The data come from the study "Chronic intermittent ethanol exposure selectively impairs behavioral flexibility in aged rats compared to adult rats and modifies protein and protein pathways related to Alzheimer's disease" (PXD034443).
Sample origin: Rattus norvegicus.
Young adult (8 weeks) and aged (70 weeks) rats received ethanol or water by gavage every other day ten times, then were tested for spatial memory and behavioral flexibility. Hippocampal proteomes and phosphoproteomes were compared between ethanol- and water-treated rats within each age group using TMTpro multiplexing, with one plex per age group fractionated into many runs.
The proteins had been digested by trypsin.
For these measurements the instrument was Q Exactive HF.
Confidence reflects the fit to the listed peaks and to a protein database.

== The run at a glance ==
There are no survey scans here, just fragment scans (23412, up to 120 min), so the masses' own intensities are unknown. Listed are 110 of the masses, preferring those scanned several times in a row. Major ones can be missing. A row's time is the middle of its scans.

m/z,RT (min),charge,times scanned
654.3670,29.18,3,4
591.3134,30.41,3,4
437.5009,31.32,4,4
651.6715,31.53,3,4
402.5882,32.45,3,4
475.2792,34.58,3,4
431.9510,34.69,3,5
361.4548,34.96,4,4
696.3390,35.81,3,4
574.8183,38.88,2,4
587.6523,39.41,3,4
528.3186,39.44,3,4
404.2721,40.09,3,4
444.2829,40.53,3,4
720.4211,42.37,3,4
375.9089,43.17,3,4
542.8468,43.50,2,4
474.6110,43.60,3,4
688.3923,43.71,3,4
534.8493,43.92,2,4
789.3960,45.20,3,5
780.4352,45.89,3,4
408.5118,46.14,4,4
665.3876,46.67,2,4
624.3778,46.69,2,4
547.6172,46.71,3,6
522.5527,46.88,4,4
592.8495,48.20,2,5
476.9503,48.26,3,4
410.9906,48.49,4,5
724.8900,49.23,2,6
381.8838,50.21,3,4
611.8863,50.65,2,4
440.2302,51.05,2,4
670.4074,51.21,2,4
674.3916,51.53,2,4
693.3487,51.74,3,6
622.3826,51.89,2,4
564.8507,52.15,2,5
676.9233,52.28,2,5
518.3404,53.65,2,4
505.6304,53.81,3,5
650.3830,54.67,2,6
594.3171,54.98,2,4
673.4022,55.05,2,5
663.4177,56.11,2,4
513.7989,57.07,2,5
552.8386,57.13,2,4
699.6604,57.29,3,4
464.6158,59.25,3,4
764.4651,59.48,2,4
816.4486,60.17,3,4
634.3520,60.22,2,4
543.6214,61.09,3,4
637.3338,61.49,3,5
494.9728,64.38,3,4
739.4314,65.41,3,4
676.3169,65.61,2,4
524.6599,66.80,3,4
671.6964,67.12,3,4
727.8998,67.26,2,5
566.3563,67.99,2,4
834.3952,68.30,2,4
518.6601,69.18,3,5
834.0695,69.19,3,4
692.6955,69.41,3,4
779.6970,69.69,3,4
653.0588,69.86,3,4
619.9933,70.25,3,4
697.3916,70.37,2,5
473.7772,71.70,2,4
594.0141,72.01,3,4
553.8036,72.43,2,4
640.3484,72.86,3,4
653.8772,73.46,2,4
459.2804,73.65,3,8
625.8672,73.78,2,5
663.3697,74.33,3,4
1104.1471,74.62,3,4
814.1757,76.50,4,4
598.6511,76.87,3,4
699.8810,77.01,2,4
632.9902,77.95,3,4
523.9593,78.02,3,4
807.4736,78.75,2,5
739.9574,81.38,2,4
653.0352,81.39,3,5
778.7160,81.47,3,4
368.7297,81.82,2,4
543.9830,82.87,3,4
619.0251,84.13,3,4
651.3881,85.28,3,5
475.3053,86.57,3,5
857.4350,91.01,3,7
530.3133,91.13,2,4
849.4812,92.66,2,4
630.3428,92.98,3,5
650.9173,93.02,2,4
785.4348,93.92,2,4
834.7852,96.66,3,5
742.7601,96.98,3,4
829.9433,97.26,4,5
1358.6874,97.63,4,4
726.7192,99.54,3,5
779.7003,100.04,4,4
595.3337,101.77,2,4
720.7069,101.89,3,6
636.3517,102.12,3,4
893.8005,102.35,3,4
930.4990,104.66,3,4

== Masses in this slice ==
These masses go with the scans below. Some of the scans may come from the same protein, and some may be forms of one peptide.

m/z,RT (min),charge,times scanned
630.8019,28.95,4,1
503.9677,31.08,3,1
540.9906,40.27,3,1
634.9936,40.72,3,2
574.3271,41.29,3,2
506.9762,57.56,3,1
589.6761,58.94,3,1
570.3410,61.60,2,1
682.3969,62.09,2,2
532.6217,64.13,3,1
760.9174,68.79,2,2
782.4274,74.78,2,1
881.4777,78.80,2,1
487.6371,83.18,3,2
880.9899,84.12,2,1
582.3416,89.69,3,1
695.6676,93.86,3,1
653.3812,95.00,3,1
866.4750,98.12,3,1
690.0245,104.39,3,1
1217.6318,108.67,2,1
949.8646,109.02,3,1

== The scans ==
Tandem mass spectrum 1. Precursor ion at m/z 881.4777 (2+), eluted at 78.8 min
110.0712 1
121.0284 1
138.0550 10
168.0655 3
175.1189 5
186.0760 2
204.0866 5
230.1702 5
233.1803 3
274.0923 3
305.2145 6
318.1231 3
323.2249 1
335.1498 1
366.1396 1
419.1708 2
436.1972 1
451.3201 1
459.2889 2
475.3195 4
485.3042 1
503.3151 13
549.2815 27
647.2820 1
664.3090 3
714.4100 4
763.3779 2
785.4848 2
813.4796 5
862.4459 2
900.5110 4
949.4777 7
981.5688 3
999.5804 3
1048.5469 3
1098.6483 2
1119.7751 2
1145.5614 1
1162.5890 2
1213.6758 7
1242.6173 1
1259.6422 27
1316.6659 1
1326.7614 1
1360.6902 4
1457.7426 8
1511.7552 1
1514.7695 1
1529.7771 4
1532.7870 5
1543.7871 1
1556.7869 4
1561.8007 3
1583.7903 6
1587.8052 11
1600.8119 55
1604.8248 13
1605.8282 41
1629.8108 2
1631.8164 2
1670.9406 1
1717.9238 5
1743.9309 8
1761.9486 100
Matched peaks: 175.1189 (y1), 305.2145 (whole tag), 318.1231 (y2-NH3), 335.1498 (y2), 419.1708 (y3-NH3), 436.1972 (y3), 475.3195 (a2), 485.3042 (b2-H2O), 503.3151 (b2), 549.2815 (y4), 647.2820 (y5-NH3), 664.3090 (y5), 714.4100 (b4), 763.3779 (y6), 785.4848 (a5), 813.4796 (b5), 862.4459 (y7), 900.5110 (b6), 949.4777 (y8), 981.5688 (b7-H2O), 999.5804 (b7), 1048.5469 (y9), 1098.6483 (b8), 1145.5614 (y10-NH3), 1162.5890 (y10), 1213.6758 (b9), 1242.6173 (y11-NH3), 1259.6422 (y11), 1326.7614 (b10), 1360.6902 (y12), 1761.9486 (p)
Ranked matches: {"[TMTpro]-PTPNVSVVDLTC[Carbamidomethyl]R": "firm"}

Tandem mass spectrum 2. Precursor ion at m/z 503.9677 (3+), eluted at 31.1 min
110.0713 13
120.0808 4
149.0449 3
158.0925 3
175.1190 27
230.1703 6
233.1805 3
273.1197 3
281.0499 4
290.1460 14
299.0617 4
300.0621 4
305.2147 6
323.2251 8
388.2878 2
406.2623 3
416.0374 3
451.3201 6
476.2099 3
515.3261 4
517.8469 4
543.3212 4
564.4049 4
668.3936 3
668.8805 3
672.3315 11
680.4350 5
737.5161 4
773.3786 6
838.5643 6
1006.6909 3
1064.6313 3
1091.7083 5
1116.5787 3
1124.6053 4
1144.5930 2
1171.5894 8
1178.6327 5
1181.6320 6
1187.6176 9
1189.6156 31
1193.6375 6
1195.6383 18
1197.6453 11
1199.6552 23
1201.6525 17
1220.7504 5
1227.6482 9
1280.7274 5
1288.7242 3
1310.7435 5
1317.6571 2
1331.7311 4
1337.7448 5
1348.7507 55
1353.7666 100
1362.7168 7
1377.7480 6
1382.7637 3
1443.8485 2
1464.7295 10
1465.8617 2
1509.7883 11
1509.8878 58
Matched peaks: 158.0925 (y1-NH3), 175.1190 (y1), 273.1197 (y2-NH3), 290.1460 (y2), 305.2147 (whole tag), 476.2099 (y4), 517.8469 (b4²⁺), 668.3936 (b7²⁺), 672.3315 (y6), 737.5161 (b1), 773.3786 (y7), 838.5643 (b2), 1091.7083 (b5), 1220.7504 (b6), 1509.8878 (p)
Ranked matches: {"[TMTpro]-K[TMTpro]TPVGEDR": "firm"}

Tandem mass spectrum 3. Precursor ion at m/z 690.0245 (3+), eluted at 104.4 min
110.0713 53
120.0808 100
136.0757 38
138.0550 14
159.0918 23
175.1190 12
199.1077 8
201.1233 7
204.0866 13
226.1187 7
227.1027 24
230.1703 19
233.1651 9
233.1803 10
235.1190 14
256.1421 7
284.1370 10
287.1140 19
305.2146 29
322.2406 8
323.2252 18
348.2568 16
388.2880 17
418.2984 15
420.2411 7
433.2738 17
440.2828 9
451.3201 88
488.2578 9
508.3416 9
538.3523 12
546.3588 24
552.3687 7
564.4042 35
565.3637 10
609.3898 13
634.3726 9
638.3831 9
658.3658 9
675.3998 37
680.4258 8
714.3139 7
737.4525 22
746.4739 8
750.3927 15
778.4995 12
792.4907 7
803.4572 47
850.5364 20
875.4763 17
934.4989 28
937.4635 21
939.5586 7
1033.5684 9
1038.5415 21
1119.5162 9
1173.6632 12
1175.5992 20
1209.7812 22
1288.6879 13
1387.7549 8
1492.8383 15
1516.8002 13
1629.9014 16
Matched peaks: 175.1190 (y1), 305.2146 (whole tag), 420.2411 (b1), 488.2578 (y5), 634.3726 (b3), 658.3658 (y7), 937.4635 (b6)
Ranked matches: {"[TMTpro]-DLTMDGLMDLAVGAQGR at M+1": "tentative"}

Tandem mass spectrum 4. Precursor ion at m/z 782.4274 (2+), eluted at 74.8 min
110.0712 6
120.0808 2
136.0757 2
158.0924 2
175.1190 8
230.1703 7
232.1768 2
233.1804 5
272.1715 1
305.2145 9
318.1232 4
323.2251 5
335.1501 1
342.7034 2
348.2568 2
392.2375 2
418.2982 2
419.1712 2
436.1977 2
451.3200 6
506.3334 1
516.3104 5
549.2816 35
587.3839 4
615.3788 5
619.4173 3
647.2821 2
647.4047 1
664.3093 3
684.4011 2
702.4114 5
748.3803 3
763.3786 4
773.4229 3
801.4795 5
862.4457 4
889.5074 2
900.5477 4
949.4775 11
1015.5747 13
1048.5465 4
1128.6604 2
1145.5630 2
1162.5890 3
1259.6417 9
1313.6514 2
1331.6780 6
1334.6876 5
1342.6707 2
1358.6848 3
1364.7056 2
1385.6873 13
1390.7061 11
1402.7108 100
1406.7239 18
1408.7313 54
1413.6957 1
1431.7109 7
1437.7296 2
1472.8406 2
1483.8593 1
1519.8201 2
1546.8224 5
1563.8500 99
Against scan 1, the neutral mass is about 198.10 Da lighter. Shared peaks include that scan's y3, y4, y5, y6, y7, y8, y9 and y10. Shifted by that mass: that scan's b4 to 516.3104 (b2 here), b5 to 615.3788 (b3 here), b6 to 702.4114 (b4 here), b7 to 801.4795 (b5 here), b8 to 900.5477 (b6 here).
Matched peaks: 158.0924 (y1-NH3), 175.1190 (y1), 305.2145 (whole tag), 318.1232 (y2-NH3), 335.1501 (y2), 419.1712 (y3-NH3), 436.1977 (y3), 516.3104 (b2), 549.2816 (y4), 587.3839 (a3), 615.3788 (b3), 647.2821 (y5-NH3), 664.3093 (y5), 684.4011 (b4-H2O), 702.4114 (b4), 763.3786 (y6), 773.4229 (p-H2O²⁺), 801.4795 (b5), 862.4457 (y7), 900.5477 (b6), 949.4775 (y8), 1015.5747 (b7), 1048.5465 (y9), 1128.6604 (b8), 1145.5630 (y10-NH3), 1162.5890 (y10), 1563.8500 (p)
Ranked matches: {"[TMTpro]-PNVSVVDLTC[Carbamidomethyl]R": "firm"}

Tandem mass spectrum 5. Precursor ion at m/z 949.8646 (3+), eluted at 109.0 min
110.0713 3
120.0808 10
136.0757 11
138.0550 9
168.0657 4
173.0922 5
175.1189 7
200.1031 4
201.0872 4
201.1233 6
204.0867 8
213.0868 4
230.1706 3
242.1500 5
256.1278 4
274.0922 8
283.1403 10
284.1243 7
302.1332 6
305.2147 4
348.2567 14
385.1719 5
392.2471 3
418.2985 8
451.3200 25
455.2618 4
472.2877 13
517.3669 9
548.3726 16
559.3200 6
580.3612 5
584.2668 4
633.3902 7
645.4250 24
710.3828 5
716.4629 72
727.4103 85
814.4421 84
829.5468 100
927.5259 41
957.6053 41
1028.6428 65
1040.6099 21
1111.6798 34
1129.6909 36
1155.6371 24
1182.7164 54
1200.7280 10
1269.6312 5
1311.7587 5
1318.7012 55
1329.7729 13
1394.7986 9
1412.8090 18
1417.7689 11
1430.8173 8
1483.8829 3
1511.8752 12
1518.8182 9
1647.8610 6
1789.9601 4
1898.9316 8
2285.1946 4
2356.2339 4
Matched peaks: 136.0757 (imm Y), 173.0922 (int. AT), 175.1189 (y1), 200.1031 (int. QA), 201.0872 (int. AE), 201.1233 (int. TV), 242.1500 (int. IQ), 256.1278 (int. SPA), 284.1243 (int. TAE-H2O), 302.1332 (int. TAE), 305.2147 (whole tag), 418.2985 (b1), 455.2618 (y4-NH3), 472.2877 (y4), 517.3669 (b2), 559.3200 (y5), 645.4250 (b3), 710.3828 (y7-NH3), 716.4629 (b4), 727.4103 (y7), 814.4421 (y8), 829.5468 (b5), 927.5259 (y9), 957.6053 (b6), 1028.6428 (b7), 1040.6099 (y10), 1111.6798 (b8-H2O), 1129.6909 (b8), 1155.6371 (y11), 1182.7164 (b9-H2O), 1200.7280 (b9), 1311.7587 (b10-H2O), 1318.7012 (y12), 1329.7729 (b10), 1412.8090 (b11-H2O), 1417.7689 (y13), 1430.8173 (b11), 1511.8752 (b12-H2O), 1518.8182 (y14), 1647.8610 (y15), 1789.9601 (b14-H2O)
Ranked matches: {"[TMTpro]-LVQAIQATAETVYDILSPASPISR": "firm"}

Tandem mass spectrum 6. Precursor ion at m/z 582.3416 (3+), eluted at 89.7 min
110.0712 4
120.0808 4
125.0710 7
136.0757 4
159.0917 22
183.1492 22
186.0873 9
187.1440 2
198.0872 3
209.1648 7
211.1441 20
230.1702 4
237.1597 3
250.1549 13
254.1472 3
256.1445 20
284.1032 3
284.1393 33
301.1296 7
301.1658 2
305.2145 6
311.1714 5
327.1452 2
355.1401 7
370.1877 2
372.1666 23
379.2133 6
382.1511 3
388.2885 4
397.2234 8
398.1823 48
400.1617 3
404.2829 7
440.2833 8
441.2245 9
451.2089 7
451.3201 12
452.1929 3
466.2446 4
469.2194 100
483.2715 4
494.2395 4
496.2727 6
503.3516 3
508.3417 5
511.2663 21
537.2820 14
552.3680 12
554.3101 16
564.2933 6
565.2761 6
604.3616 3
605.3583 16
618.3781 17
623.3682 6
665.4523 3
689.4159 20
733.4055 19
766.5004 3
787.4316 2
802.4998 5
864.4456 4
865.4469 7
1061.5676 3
Matched peaks: none made
Ranked matches: no reliable match

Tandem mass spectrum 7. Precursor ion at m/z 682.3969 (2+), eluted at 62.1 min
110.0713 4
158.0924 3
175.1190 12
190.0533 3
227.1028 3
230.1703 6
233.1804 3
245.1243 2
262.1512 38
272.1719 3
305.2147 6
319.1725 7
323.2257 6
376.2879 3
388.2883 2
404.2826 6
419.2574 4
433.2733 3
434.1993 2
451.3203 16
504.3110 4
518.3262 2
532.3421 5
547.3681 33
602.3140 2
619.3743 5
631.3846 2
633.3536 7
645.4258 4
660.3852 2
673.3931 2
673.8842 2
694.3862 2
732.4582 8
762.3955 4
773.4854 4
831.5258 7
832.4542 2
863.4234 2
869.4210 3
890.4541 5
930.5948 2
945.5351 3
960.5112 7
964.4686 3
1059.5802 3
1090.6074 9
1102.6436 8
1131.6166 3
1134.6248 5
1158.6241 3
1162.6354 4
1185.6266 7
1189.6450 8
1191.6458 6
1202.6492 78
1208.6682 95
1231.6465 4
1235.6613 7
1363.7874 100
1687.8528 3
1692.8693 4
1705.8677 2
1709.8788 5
Matched peaks: 158.0924 (y1-NH3), 175.1190 (y1), 245.1243 (y2-NH3), 262.1512 (y2), 305.2147 (whole tag), 376.2879 (a1), 404.2826 (b1), 434.1993 (y4), 518.3262 (b2), 619.3743 (b3), 673.3931 (p-H2O²⁺), 673.8842 (p-NH3²⁺), 732.4582 (b4), 831.5258 (b5), 930.5948 (b6), 960.5112 (y9), 1102.6436 (b8), 1363.7874 (p)
Ranked matches: {"[TMTpro]-VNTLVVGDSR": "firm"}

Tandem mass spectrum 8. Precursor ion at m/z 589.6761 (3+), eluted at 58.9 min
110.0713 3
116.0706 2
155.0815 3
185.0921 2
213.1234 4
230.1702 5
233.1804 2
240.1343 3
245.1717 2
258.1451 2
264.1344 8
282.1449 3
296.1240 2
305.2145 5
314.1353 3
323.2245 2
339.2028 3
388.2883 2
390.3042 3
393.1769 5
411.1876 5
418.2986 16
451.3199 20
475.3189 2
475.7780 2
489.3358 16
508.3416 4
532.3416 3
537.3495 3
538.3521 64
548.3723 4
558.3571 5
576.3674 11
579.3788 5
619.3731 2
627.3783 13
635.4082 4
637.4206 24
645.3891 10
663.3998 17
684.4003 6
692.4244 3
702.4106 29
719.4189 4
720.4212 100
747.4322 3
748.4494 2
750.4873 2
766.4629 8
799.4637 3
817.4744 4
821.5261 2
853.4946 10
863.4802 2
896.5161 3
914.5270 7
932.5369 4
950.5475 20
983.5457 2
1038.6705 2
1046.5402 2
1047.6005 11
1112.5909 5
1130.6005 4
Matched peaks: 155.0815 (int. GP), 185.0921 (int. PS), 264.1344 (int. PPS-H2O), 282.1449 (int. PPS), 296.1240 (int. PSE-H2O), 305.2145 (whole tag), 314.1353 (int. PSE), 390.3042 (a1), 411.1876 (int. PPSE), 418.2986 (b1), 451.3199 (y1), 475.7780 (y6²⁺), 489.3358 (b2), 538.3521 (y2), 548.3723 (a3), 558.3571 (b3-H2O), 576.3674 (b3), 635.4082 (a4), 637.4206 (y3), 645.3891 (b4-H2O), 663.3998 (b4), 692.4244 (a5), 702.4106 (b5-H2O), 720.4212 (b5), 748.4494 (y4-H2O), 766.4629 (y4), 799.4637 (b6-H2O), 817.4744 (b6), 853.4946 (y5), 896.5161 (b7-H2O), 914.5270 (b7), 932.5369 (y6-H2O), 950.5475 (y6), 983.5457 (b8-H2O), 1047.6005 (y7), 1112.5909 (b9-H2O), 1130.6005 (b9)
Ranked matches: {"[TMTpro]-LASSGPPSEVSK[TMTpro]": "firm"}

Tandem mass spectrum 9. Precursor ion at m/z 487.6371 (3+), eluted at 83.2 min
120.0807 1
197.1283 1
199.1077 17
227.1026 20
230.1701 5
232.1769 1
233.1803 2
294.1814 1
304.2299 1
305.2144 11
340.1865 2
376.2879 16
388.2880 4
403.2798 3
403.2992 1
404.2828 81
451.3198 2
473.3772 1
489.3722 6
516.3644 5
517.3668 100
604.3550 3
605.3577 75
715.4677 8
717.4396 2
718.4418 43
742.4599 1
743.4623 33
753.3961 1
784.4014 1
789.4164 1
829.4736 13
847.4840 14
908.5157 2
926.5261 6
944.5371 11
Matched peaks: 199.1077 (int. PE-CO), 227.1026 (int. PE), 305.2144 (whole tag), 340.1865 (int. IPE), 376.2879 (a1), 404.2828 (b1), 451.3198 (y1), 489.3722 (a2), 517.3668 (b2), 605.3577 (y3), 715.4677 (a4), 718.4418 (y4), 743.4623 (b4), 829.4736 (y5-H2O), 847.4840 (y5), 926.5261 (y6-H2O), 944.5371 (y6)
Ranked matches: {"[TMTpro]-VIPELN[Ammonia-loss]GK[TMTpro]": "fair"}

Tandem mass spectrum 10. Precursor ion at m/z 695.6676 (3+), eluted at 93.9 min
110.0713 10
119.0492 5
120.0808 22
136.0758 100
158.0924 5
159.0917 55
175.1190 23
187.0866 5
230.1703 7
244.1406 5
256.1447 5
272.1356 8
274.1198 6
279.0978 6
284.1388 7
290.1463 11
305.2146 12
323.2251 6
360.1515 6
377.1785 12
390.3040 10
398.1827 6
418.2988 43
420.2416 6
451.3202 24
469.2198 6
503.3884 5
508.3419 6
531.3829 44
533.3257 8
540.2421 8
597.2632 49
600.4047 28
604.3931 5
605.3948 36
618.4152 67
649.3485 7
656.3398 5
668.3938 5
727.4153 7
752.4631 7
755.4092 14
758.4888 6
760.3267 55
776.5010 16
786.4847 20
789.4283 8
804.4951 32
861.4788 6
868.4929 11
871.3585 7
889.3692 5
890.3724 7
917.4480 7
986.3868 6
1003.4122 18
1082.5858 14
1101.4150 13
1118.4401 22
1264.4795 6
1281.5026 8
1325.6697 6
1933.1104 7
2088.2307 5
Matched peaks: 136.0758 (imm Y), 158.0924 (y1-NH3), 159.0917 (imm W), 175.1190 (y1), 272.1356 (y2-H2O), 274.1198 (int. SW), 279.0978 (int. YD), 290.1463 (y2), 305.2146 (whole tag), 360.1515 (y3-NH3), 377.1785 (y3), 390.3040 (a1), 418.2988 (b1), 503.3884 (a2), 531.3829 (b2), 540.2421 (y4), 597.2632 (y5), 600.4047 (b3-H2O), 618.4152 (b3), 760.3267 (y6), 776.5010 (a4), 786.4847 (b4-H2O), 804.4951 (b4), 871.3585 (y7-H2O), 889.3692 (y7), 986.3868 (y8-NH3), 1003.4122 (y8), 1082.5858 (b6), 1101.4150 (y9-NH3), 1118.4401 (y9), 1264.4795 (y10-NH3), 1281.5026 (y10), 1325.6697 (b8)
Ranked matches: {"[TMTpro]-LISWYDNEYGYSN[Deamidated]R": "good"}

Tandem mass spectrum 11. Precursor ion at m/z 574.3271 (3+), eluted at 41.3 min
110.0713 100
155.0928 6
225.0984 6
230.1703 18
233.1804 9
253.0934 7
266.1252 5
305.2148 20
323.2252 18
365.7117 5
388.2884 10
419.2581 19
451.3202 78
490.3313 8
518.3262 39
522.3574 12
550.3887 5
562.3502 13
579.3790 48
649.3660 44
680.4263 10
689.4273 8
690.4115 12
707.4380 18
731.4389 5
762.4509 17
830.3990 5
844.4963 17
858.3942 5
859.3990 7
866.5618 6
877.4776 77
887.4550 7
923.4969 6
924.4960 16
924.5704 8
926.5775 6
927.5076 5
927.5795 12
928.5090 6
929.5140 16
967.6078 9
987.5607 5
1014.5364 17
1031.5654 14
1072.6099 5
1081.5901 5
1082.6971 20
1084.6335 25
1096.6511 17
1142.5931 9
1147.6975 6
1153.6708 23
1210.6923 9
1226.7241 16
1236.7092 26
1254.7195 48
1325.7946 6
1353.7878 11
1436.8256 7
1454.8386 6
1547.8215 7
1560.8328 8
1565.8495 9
Matched peaks: 110.0713 (imm H), 225.0984 (int. DH-CO), 253.0934 (int. DH), 266.1252 (int. HQ), 305.2148 (whole tag), 419.2581 (b1), 451.3202 (y1), 490.3313 (a2), 518.3262 (b2), 562.3502 (y2-NH3), 579.3790 (y2), 649.3660 (b3), 689.4273 (y3-H2O), 690.4115 (y3-NH3), 707.4380 (y3), 762.4509 (b4), 844.4963 (y4), 877.4776 (b5), 1014.5364 (b6), 1072.6099 (y6), 1142.5931 (b7)
Ranked matches: {"[TMTpro]-NVMIDHQQK[TMTpro]": "firm"}

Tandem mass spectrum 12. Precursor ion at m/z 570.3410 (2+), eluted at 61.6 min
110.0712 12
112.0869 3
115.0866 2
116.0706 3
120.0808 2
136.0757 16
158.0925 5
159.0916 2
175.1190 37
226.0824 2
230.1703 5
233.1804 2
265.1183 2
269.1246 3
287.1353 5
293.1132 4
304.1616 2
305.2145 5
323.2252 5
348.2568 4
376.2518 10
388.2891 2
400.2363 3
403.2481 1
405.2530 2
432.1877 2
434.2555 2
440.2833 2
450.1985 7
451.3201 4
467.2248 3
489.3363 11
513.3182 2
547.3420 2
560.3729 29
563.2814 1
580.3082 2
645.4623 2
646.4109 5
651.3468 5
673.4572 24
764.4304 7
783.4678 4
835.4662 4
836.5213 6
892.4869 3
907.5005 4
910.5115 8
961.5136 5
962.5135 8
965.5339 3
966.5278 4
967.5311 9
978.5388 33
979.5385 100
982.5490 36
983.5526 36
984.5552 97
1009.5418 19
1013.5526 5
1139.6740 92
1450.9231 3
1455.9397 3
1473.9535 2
Matched peaks: 112.0869 (imm R-NH3), 136.0757 (imm Y), 158.0925 (y1-NH3), 175.1190 (y1), 287.1353 (y2-NH3), 304.1616 (y2), 305.2145 (whole tag), 348.2568 (a1), 376.2518 (b1), 450.1985 (y3-NH3), 467.2248 (y3), 489.3363 (b2), 560.3729 (b3), 563.2814 (y4-NH3), 580.3082 (y4), 645.4623 (a4), 651.3468 (y5), 673.4572 (b4), 764.4304 (y6), 836.5213 (b5), 1139.6740 (p)
Ranked matches: {"[TMTpro]-ALAIYER": "firm"}

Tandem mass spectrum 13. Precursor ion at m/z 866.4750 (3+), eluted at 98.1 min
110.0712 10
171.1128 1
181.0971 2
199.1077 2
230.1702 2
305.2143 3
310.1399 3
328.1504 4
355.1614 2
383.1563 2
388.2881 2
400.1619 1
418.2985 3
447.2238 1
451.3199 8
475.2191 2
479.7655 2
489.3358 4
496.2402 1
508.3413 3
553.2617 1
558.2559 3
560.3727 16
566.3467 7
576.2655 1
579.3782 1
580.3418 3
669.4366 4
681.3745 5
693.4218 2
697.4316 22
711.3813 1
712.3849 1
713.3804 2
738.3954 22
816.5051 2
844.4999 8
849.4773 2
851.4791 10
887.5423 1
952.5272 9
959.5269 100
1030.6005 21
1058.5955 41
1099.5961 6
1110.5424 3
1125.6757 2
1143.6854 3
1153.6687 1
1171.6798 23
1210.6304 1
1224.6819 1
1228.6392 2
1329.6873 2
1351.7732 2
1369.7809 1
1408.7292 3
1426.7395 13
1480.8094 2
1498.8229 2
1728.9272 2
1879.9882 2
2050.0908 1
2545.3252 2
Matched peaks: 110.0712 (imm H), 171.1128 (int. LG), 181.0971 (int. PT-H2O), 199.1077 (int. PT), 305.2143 (whole tag), 310.1399 (int. PTE-H2O), 328.1504 (int. PTE), 400.1619 (int. HFD), 418.2985 (b1), 451.3199 (y1), 475.2191 (int. PTEF), 489.3358 (b2), 560.3727 (b3), 566.3467 (y2), 576.2655 (int. PTEFT), 669.4366 (a4), 681.3745 (y3), 697.4316 (b4), 738.3954 (y4), 816.5051 (a5), 844.4999 (b5), 851.4791 (y5), 952.5272 (y6), 959.5269 (b6), 1030.6005 (a7), 1058.5955 (b7), 1099.5961 (y7), 1143.6854 (a8), 1153.6687 (b8-H2O), 1171.6798 (b8), 1210.6304 (y8-H2O), 1228.6392 (y8), 1329.6873 (y9), 1351.7732 (b10-H2O), 1369.7809 (b10), 1408.7292 (y10-H2O), 1426.7395 (y10), 1480.8094 (b11-H2O), 1498.8229 (b11), 1728.9272 (b13-H2O)
Ranked matches: {"[TMTpro]-IAAHFDVLPTEFTLGDDK[TMTpro]": "firm"}

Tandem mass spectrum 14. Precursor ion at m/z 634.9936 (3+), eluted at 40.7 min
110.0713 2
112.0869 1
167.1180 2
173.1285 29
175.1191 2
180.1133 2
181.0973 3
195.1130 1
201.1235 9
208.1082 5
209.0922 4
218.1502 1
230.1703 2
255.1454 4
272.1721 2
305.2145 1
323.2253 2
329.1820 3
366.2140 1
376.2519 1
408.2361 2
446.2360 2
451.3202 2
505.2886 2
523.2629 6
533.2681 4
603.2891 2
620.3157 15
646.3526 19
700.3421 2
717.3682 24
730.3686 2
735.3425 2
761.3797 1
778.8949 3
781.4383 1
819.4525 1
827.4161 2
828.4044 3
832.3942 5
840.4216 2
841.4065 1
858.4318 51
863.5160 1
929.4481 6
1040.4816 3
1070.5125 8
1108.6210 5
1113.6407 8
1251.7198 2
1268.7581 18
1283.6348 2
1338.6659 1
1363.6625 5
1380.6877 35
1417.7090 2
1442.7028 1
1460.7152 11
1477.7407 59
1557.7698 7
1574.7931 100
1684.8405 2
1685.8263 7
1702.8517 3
Matched peaks: 112.0869 (imm R-NH3), 167.1180 (int. PP-CO), 173.1285 (a2), 175.1191 (y1), 195.1130 (int. PP), 201.1235 (b2), 255.1454 (y2-NH3), 272.1721 (y2), 329.1820 (b3), 408.2361 (int. PPGR), 446.2360 (y4), 505.2886 (int. PPPGR), 523.2629 (int. PGRPD), 533.2681 (y5), 620.3157 (b12-H2O²⁺), 646.3526 (y6), 730.3686 (y14-H2O²⁺), 761.3797 (y7), 778.8949 (y15-H2O²⁺), 840.4216 (y8-H2O), 841.4065 (y8-NH3), 858.4318 (y8), 1070.5125 (y10), 1283.6348 (y12), 1363.6625 (y13-NH3), 1380.6877 (y13), 1460.7152 (y14-NH3), 1477.7407 (y14), 1557.7698 (y15-NH3), 1574.7931 (y15), 1684.8405 (y16-H2O), 1685.8263 (y16-NH3), 1702.8517 (y16)
Ranked matches: {"SLQPPPGRPDPDLSSSPR": "firm"}

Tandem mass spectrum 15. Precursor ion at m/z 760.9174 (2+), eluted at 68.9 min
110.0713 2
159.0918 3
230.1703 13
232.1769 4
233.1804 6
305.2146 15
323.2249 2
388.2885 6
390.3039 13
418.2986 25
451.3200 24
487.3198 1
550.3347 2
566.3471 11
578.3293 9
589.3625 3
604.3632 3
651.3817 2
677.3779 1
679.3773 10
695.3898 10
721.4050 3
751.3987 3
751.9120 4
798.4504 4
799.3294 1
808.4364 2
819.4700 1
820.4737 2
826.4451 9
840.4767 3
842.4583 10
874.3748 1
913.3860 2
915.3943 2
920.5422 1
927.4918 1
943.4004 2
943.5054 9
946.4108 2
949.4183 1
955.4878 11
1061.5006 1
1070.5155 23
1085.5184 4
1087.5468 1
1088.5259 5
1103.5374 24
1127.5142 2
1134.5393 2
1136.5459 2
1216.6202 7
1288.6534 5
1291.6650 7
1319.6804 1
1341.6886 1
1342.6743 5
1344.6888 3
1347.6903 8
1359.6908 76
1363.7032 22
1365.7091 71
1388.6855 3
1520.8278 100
Matched peaks: 305.2146 (whole tag), 390.3039 (a1), 418.2986 (b1), 451.3200 (y1), 550.3347 (a2), 566.3471 (y2), 578.3293 (b2), 651.3817 (a3), 677.3779 (y3-H2O), 679.3773 (b3), 695.3898 (y3), 751.9120 (p-H2O²⁺), 798.4504 (a4), 808.4364 (b4-H2O), 826.4451 (b4), 842.4583 (y4), 927.4918 (a5), 943.5054 (y5), 955.4878 (b5), 1070.5155 (b6), 1085.5184 (y6-H2O), 1103.5374 (y6), 1520.8278 (p)
Ranked matches: {"[TMTpro]-IC[Carbamidomethyl]TFEDK[TMTpro]": "firm"}

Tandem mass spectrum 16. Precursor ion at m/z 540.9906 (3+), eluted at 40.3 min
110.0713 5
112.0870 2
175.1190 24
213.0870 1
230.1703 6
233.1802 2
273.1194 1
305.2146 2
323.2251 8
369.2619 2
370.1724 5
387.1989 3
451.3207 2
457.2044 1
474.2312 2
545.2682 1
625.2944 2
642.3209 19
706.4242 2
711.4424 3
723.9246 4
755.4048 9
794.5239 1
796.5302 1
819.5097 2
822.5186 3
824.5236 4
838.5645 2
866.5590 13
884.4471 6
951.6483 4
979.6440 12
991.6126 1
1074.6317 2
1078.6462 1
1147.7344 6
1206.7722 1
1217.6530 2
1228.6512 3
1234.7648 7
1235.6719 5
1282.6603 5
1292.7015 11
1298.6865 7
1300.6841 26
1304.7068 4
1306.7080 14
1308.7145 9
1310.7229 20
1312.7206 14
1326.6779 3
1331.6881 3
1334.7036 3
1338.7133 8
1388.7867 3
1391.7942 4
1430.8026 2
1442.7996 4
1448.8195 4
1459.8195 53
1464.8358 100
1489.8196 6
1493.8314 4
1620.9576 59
Matched peaks: 112.0870 (imm R-NH3), 175.1190 (y1), 273.1194 (y2-NH3), 305.2146 (whole tag), 369.2619 (b1²⁺), 370.1724 (y3-NH3), 387.1989 (y3), 457.2044 (y4-NH3), 474.2312 (y4), 545.2682 (y5), 625.2944 (y6-NH3), 642.3209 (y6), 723.9246 (b8²⁺), 755.4048 (y7), 838.5645 (a2), 866.5590 (b2), 884.4471 (y8), 951.6483 (a3), 979.6440 (b3), 1147.7344 (b5), 1206.7722 (a6), 1234.7648 (b6), 1620.9576 (p)
Ranked matches: {"[TMTpro]-K[TMTpro]EIPASPDR": "firm"}

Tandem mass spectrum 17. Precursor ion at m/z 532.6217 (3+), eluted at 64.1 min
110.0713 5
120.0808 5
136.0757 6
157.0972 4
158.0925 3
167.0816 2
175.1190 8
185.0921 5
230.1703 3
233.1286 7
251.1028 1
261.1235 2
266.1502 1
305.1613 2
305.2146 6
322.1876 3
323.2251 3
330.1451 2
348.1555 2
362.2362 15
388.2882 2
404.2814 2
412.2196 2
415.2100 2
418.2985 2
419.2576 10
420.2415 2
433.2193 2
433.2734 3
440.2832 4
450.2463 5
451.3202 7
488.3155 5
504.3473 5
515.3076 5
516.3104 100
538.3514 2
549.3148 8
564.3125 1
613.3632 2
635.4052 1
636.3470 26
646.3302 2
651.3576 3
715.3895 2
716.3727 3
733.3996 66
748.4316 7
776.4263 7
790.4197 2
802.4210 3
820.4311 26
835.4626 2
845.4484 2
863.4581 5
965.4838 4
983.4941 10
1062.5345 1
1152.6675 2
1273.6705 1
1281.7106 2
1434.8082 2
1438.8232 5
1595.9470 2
Matched peaks: 120.0808 (imm F), 136.0757 (imm Y), 157.0972 (int. SP-CO), 158.0925 (y1-NH3), 167.0816 (int. SP-H2O), 175.1190 (y1), 185.0921 (int. SP), 233.1286 (int. PY-CO), 251.1028 (int. YS), 261.1235 (int. PY), 305.1613 (y2-NH3), 305.2146 (whole tag), 322.1876 (y2), 330.1451 (int. PYS-H2O), 348.1555 (int. PYS), 362.2362 (b1), 412.2196 (int. PSVQ), 433.2193 (y3-NH3), 450.2463 (y3), 488.3155 (a3), 516.3104 (b3), 549.3148 (y4), 613.3632 (b4), 636.3470 (y5), 715.3895 (y6-H2O), 716.3727 (y6-NH3), 733.3996 (y6), 748.4316 (a5), 776.4263 (b5), 802.4210 (y7-H2O), 820.4311 (y7), 835.4626 (a6), 845.4484 (b6-H2O), 863.4581 (b6), 965.4838 (y8-H2O), 983.4941 (y8), 1062.5345 (y9-H2O)
Ranked matches: {"[TMTpro]-GPGPYSPSVQFR": "firm"}

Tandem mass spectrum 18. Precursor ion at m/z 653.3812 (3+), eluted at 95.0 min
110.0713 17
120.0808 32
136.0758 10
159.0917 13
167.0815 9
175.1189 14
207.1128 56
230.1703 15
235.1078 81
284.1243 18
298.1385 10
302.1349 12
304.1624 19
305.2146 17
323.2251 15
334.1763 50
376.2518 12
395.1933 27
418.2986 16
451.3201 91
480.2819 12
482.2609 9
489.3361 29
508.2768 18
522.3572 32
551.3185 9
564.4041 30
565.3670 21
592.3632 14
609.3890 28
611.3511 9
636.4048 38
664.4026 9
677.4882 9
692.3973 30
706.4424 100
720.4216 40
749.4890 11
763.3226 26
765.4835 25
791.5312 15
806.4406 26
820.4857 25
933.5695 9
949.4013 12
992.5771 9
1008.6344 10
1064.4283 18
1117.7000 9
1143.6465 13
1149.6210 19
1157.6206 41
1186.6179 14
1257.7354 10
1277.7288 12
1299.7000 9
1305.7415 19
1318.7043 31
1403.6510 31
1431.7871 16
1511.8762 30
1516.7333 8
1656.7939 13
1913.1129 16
Matched peaks: 120.0808 (imm F), 207.1128 (a2), 235.1078 (b2), 298.1385 (int. PAE), 305.2146 (whole tag), 334.1763 (b3), 395.1933 (int. PPAE), 451.3201 (y1), 482.2609 (int. PAELA), 508.2768 (int. PPAEL), 522.3572 (y2), 592.3632 (y3-NH3), 609.3890 (y3), 706.4424 (y4), 820.4857 (y5), 933.5695 (y6), 1117.7000 (y8), 1511.8762 (y12)
Ranked matches: {"SFVIPPAELAINPSAK[TMTpro]": "firm"}

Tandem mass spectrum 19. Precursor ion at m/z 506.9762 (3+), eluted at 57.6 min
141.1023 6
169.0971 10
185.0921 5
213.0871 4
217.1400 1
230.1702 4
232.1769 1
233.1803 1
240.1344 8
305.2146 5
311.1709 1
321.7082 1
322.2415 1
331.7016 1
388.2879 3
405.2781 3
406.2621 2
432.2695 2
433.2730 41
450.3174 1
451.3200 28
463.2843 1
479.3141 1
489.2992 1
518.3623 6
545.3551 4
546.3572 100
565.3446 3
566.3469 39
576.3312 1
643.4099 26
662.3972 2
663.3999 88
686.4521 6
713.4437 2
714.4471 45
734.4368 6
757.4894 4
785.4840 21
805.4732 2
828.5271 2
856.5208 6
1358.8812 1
Matched peaks: 141.1023 (int. PA-CO), 169.0971 (int. PA), 185.0921 (int. PD-CO), 213.0871 (int. PD), 240.1344 (int. PAA), 305.2146 (whole tag), 311.1709 (int. PAAA), 405.2781 (a1), 433.2730 (b1), 451.3200 (y1), 518.3623 (a2), 546.3572 (b2), 566.3469 (y2), 643.4099 (b3), 663.3999 (y3), 686.4521 (a4), 714.4471 (b4), 734.4368 (y4), 757.4894 (a5), 785.4840 (b5), 805.4732 (y5), 828.5271 (a6), 856.5208 (b6)
Ranked matches: {"[TMTpro]-QLPAAAPDK[TMTpro]": "firm"}

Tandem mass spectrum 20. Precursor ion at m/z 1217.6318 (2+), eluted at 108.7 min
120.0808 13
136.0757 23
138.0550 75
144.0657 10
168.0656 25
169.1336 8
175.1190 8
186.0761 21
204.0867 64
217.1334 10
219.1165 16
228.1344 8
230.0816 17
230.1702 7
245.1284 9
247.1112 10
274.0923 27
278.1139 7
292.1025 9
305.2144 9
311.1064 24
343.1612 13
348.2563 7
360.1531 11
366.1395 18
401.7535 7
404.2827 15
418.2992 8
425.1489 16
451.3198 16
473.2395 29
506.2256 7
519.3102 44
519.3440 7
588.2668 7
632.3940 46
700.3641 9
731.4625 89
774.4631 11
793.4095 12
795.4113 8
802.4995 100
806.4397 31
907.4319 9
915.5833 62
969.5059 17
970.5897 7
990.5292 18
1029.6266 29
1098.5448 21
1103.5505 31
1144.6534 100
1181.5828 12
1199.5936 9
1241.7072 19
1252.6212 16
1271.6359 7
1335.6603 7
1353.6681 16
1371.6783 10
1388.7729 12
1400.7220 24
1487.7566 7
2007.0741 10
Matched peaks: 120.0808 (imm F), 136.0757 (imm Y), 217.1334 (int. PF-CO), 219.1165 (int. M[Oxidation]V-CO), 228.1344 (int. IN), 245.1284 (int. PF), 247.1112 (int. M[Oxidation]V), 278.1139 (int. NY), 305.2144 (whole tag), 311.1064 (int. YM[Oxidation]), 343.1612 (int. IND), 360.1531 (int. DPF), 404.2827 (b1), 425.1489 (int. NYM[Oxidation]), 473.2395 (int. DPFI), 506.2256 (int. DLNY), 519.3102 (b2), 632.3940 (b3), 700.3641 (int. PFIDLN), 731.4625 (b4), 802.4995 (b5), 915.5833 (b6), 1029.6266 (b7), 1144.6534 (b8), 1241.7072 (b9), 1388.7729 (b10), 2007.0741 (b15)
Ranked matches: {"[TMTpro]-VDIVAINDPFIDLNYM[Oxidation]VY": "firm"}

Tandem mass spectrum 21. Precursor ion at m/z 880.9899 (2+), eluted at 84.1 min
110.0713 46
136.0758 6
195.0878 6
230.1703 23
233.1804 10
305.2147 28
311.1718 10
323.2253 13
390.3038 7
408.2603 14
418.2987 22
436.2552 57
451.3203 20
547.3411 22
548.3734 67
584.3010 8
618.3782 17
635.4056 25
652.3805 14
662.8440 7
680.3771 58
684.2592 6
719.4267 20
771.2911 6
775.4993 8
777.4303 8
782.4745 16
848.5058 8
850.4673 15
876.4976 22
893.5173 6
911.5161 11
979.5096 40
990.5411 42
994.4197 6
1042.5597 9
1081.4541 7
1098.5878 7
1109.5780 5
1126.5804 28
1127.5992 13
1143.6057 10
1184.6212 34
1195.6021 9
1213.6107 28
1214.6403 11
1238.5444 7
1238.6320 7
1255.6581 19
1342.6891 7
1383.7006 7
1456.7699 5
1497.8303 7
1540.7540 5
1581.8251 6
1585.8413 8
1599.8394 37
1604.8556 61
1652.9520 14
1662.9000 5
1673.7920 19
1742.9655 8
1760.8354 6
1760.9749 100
Matched peaks: 305.2147 (whole tag), 390.3038 (a1), 418.2987 (b1), 451.3203 (y1), 547.3411 (b2), 548.3734 (y2), 618.3782 (b3), 635.4056 (y3), 719.4267 (b4), 782.4745 (y4), 850.4673 (b5), 911.5161 (y5), 979.5096 (b6), 1042.5597 (y6), 1098.5878 (a7), 1126.5804 (b7), 1143.6057 (y7), 1195.6021 (b8-H2O), 1213.6107 (b8), 1214.6403 (y8), 1760.9749 (p)
Ranked matches: {"[TMTpro]-LEATMEFSPK[TMTpro]": "firm"}

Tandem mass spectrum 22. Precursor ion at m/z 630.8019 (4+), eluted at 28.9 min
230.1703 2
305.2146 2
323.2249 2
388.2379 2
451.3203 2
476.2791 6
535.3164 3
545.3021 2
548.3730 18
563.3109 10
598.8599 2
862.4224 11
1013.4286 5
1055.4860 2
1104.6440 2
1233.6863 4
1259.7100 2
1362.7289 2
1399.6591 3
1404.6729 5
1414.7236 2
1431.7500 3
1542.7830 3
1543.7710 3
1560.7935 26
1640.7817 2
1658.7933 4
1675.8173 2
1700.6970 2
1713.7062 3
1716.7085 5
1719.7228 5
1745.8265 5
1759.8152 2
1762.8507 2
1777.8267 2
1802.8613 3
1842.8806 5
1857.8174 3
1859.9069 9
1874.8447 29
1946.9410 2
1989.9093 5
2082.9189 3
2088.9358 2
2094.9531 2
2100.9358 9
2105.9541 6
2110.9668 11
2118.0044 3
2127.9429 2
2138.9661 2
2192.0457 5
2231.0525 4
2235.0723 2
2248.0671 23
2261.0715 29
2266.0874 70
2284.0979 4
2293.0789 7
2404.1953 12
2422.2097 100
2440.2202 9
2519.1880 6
Matched peaks: 305.2146 (whole tag), 451.3203 (y1), 476.2791 (b2), 535.3164 (a3), 545.3021 (b3-H2O), 548.3730 (y2), 563.3109 (b3), 862.4224 (b6), 1104.6440 (y6), 1233.6863 (y7), 1362.7289 (y8), 1431.7500 (y9-H3PO4), 1560.7935 (y10-H3PO4), 1675.8173 (y11-H3PO4), 1759.8152 (b13-H3PO4), 1762.8507 (y12-H3PO4), 1859.9069 (y13-H3PO4), 1874.8447 (b14-H3PO4), 1946.9410 (y14-H3PO4)
Ranked matches: {"[TMTpro]-GNSPSDES[Phospho]EERERDPK[TMTpro]": "good"}

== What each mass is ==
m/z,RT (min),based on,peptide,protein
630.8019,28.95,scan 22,[TMTpro]-GNSPSDES[Phospho]EERERDPK[TMTpro],Astn1
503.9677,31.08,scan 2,[TMTpro]-K[TMTpro]TPVGEDR,Tnks1bp1
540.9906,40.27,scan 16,[TMTpro]-K[TMTpro]EIPASPDR,Tnks1bp1
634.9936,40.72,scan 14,SLQPPPGRPDPDLSSSPR,Brsk1
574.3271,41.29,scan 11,[TMTpro]-NVMIDHQQK[TMTpro],Csnk2a2
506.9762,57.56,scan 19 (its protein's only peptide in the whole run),[TMTpro]-QLPAAAPDK[TMTpro],Arpp19 (rests on one peptide)
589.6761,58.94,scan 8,[TMTpro]-LASSGPPSEVSK[TMTpro],Tnks1bp1
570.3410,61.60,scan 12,[TMTpro]-ALAIYER,Klc4
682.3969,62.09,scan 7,[TMTpro]-VNTLVVGDSR,Itgam
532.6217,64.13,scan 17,[TMTpro]-GPGPYSPSVQFR,Ptprd
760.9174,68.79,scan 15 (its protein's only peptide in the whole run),[TMTpro]-IC[Carbamidomethyl]TFEDK[TMTpro],Epm2aip1 (rests on one peptide)
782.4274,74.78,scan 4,[TMTpro]-PNVSVVDLTC[Carbamidomethyl]R,Gapdh (or a close relative)
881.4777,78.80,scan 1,[TMTpro]-PTPNVSVVDLTC[Carbamidomethyl]R,Gapdh (or a close relative)
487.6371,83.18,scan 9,[TMTpro]-VIPELN[Ammonia-loss]GK[TMTpro] (uncertain),"Gapdh (or a close relative), if the peptide is right"
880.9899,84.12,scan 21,[TMTpro]-LEATMEFSPK[TMTpro],Itgam
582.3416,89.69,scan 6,unassigned,-
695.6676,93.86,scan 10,[TMTpro]-LISWYDNEYGYSN[Deamidated]R,Gapdh
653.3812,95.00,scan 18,SFVIPPAELAINPSAK[TMTpro],Astn1
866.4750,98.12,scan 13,[TMTpro]-IAAHFDVLPTEFTLGDDK[TMTpro],Ptprd
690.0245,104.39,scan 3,[TMTpro]-DLTMDGLMDLAVGAQGR at M+1 (uncertain),"Itgam, if the peptide is right"
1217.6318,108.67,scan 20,[TMTpro]-VDIVAINDPFIDLNYM[Oxidation]VY,Gapdh
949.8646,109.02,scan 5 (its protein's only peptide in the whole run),[TMTpro]-LVQAIQATAETVYDILSPASPISR,Atg2a (rests on one peptide)

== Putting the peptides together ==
- Scans 1, 4, 10 and 20: 4 peptides of Glyceraldehyde-3-phosphate dehydrogenase (Gapdh, P04797). These scans cover residues 26-43, 234-246 and 308-321 of its 333 residues. 2 of the peptides could also come from a close relative. Scan 9 may belong here too.
- Scans 2, 8 and 16: 3 peptides of Tankyrase 1 binding protein 1 (Tnks1bp1, D3ZF26). These scans cover residues 168-176, 252-263 and 988-995 of its 1705 residues.
- Scans 7 and 21: 2 peptides of Integrin subunit alpha D (Itgam, A0A0G2K4L8). These scans cover residues 621-630 and 790-799 of its 1152 residues. Scan 3 may belong here too.
- Scans 13 and 17: 2 peptides of protein-tyrosine-phosphatase (Ptprd, A0ABK0LD14). These scans cover residues 1004-1015 and 1195-1212 of its 1929 residues.
- Scans 18 and 22: 2 peptides of RCG46046 (Astn1, A6ID38). These scans cover residues 557-572 and 899-914 of its 1302 residues.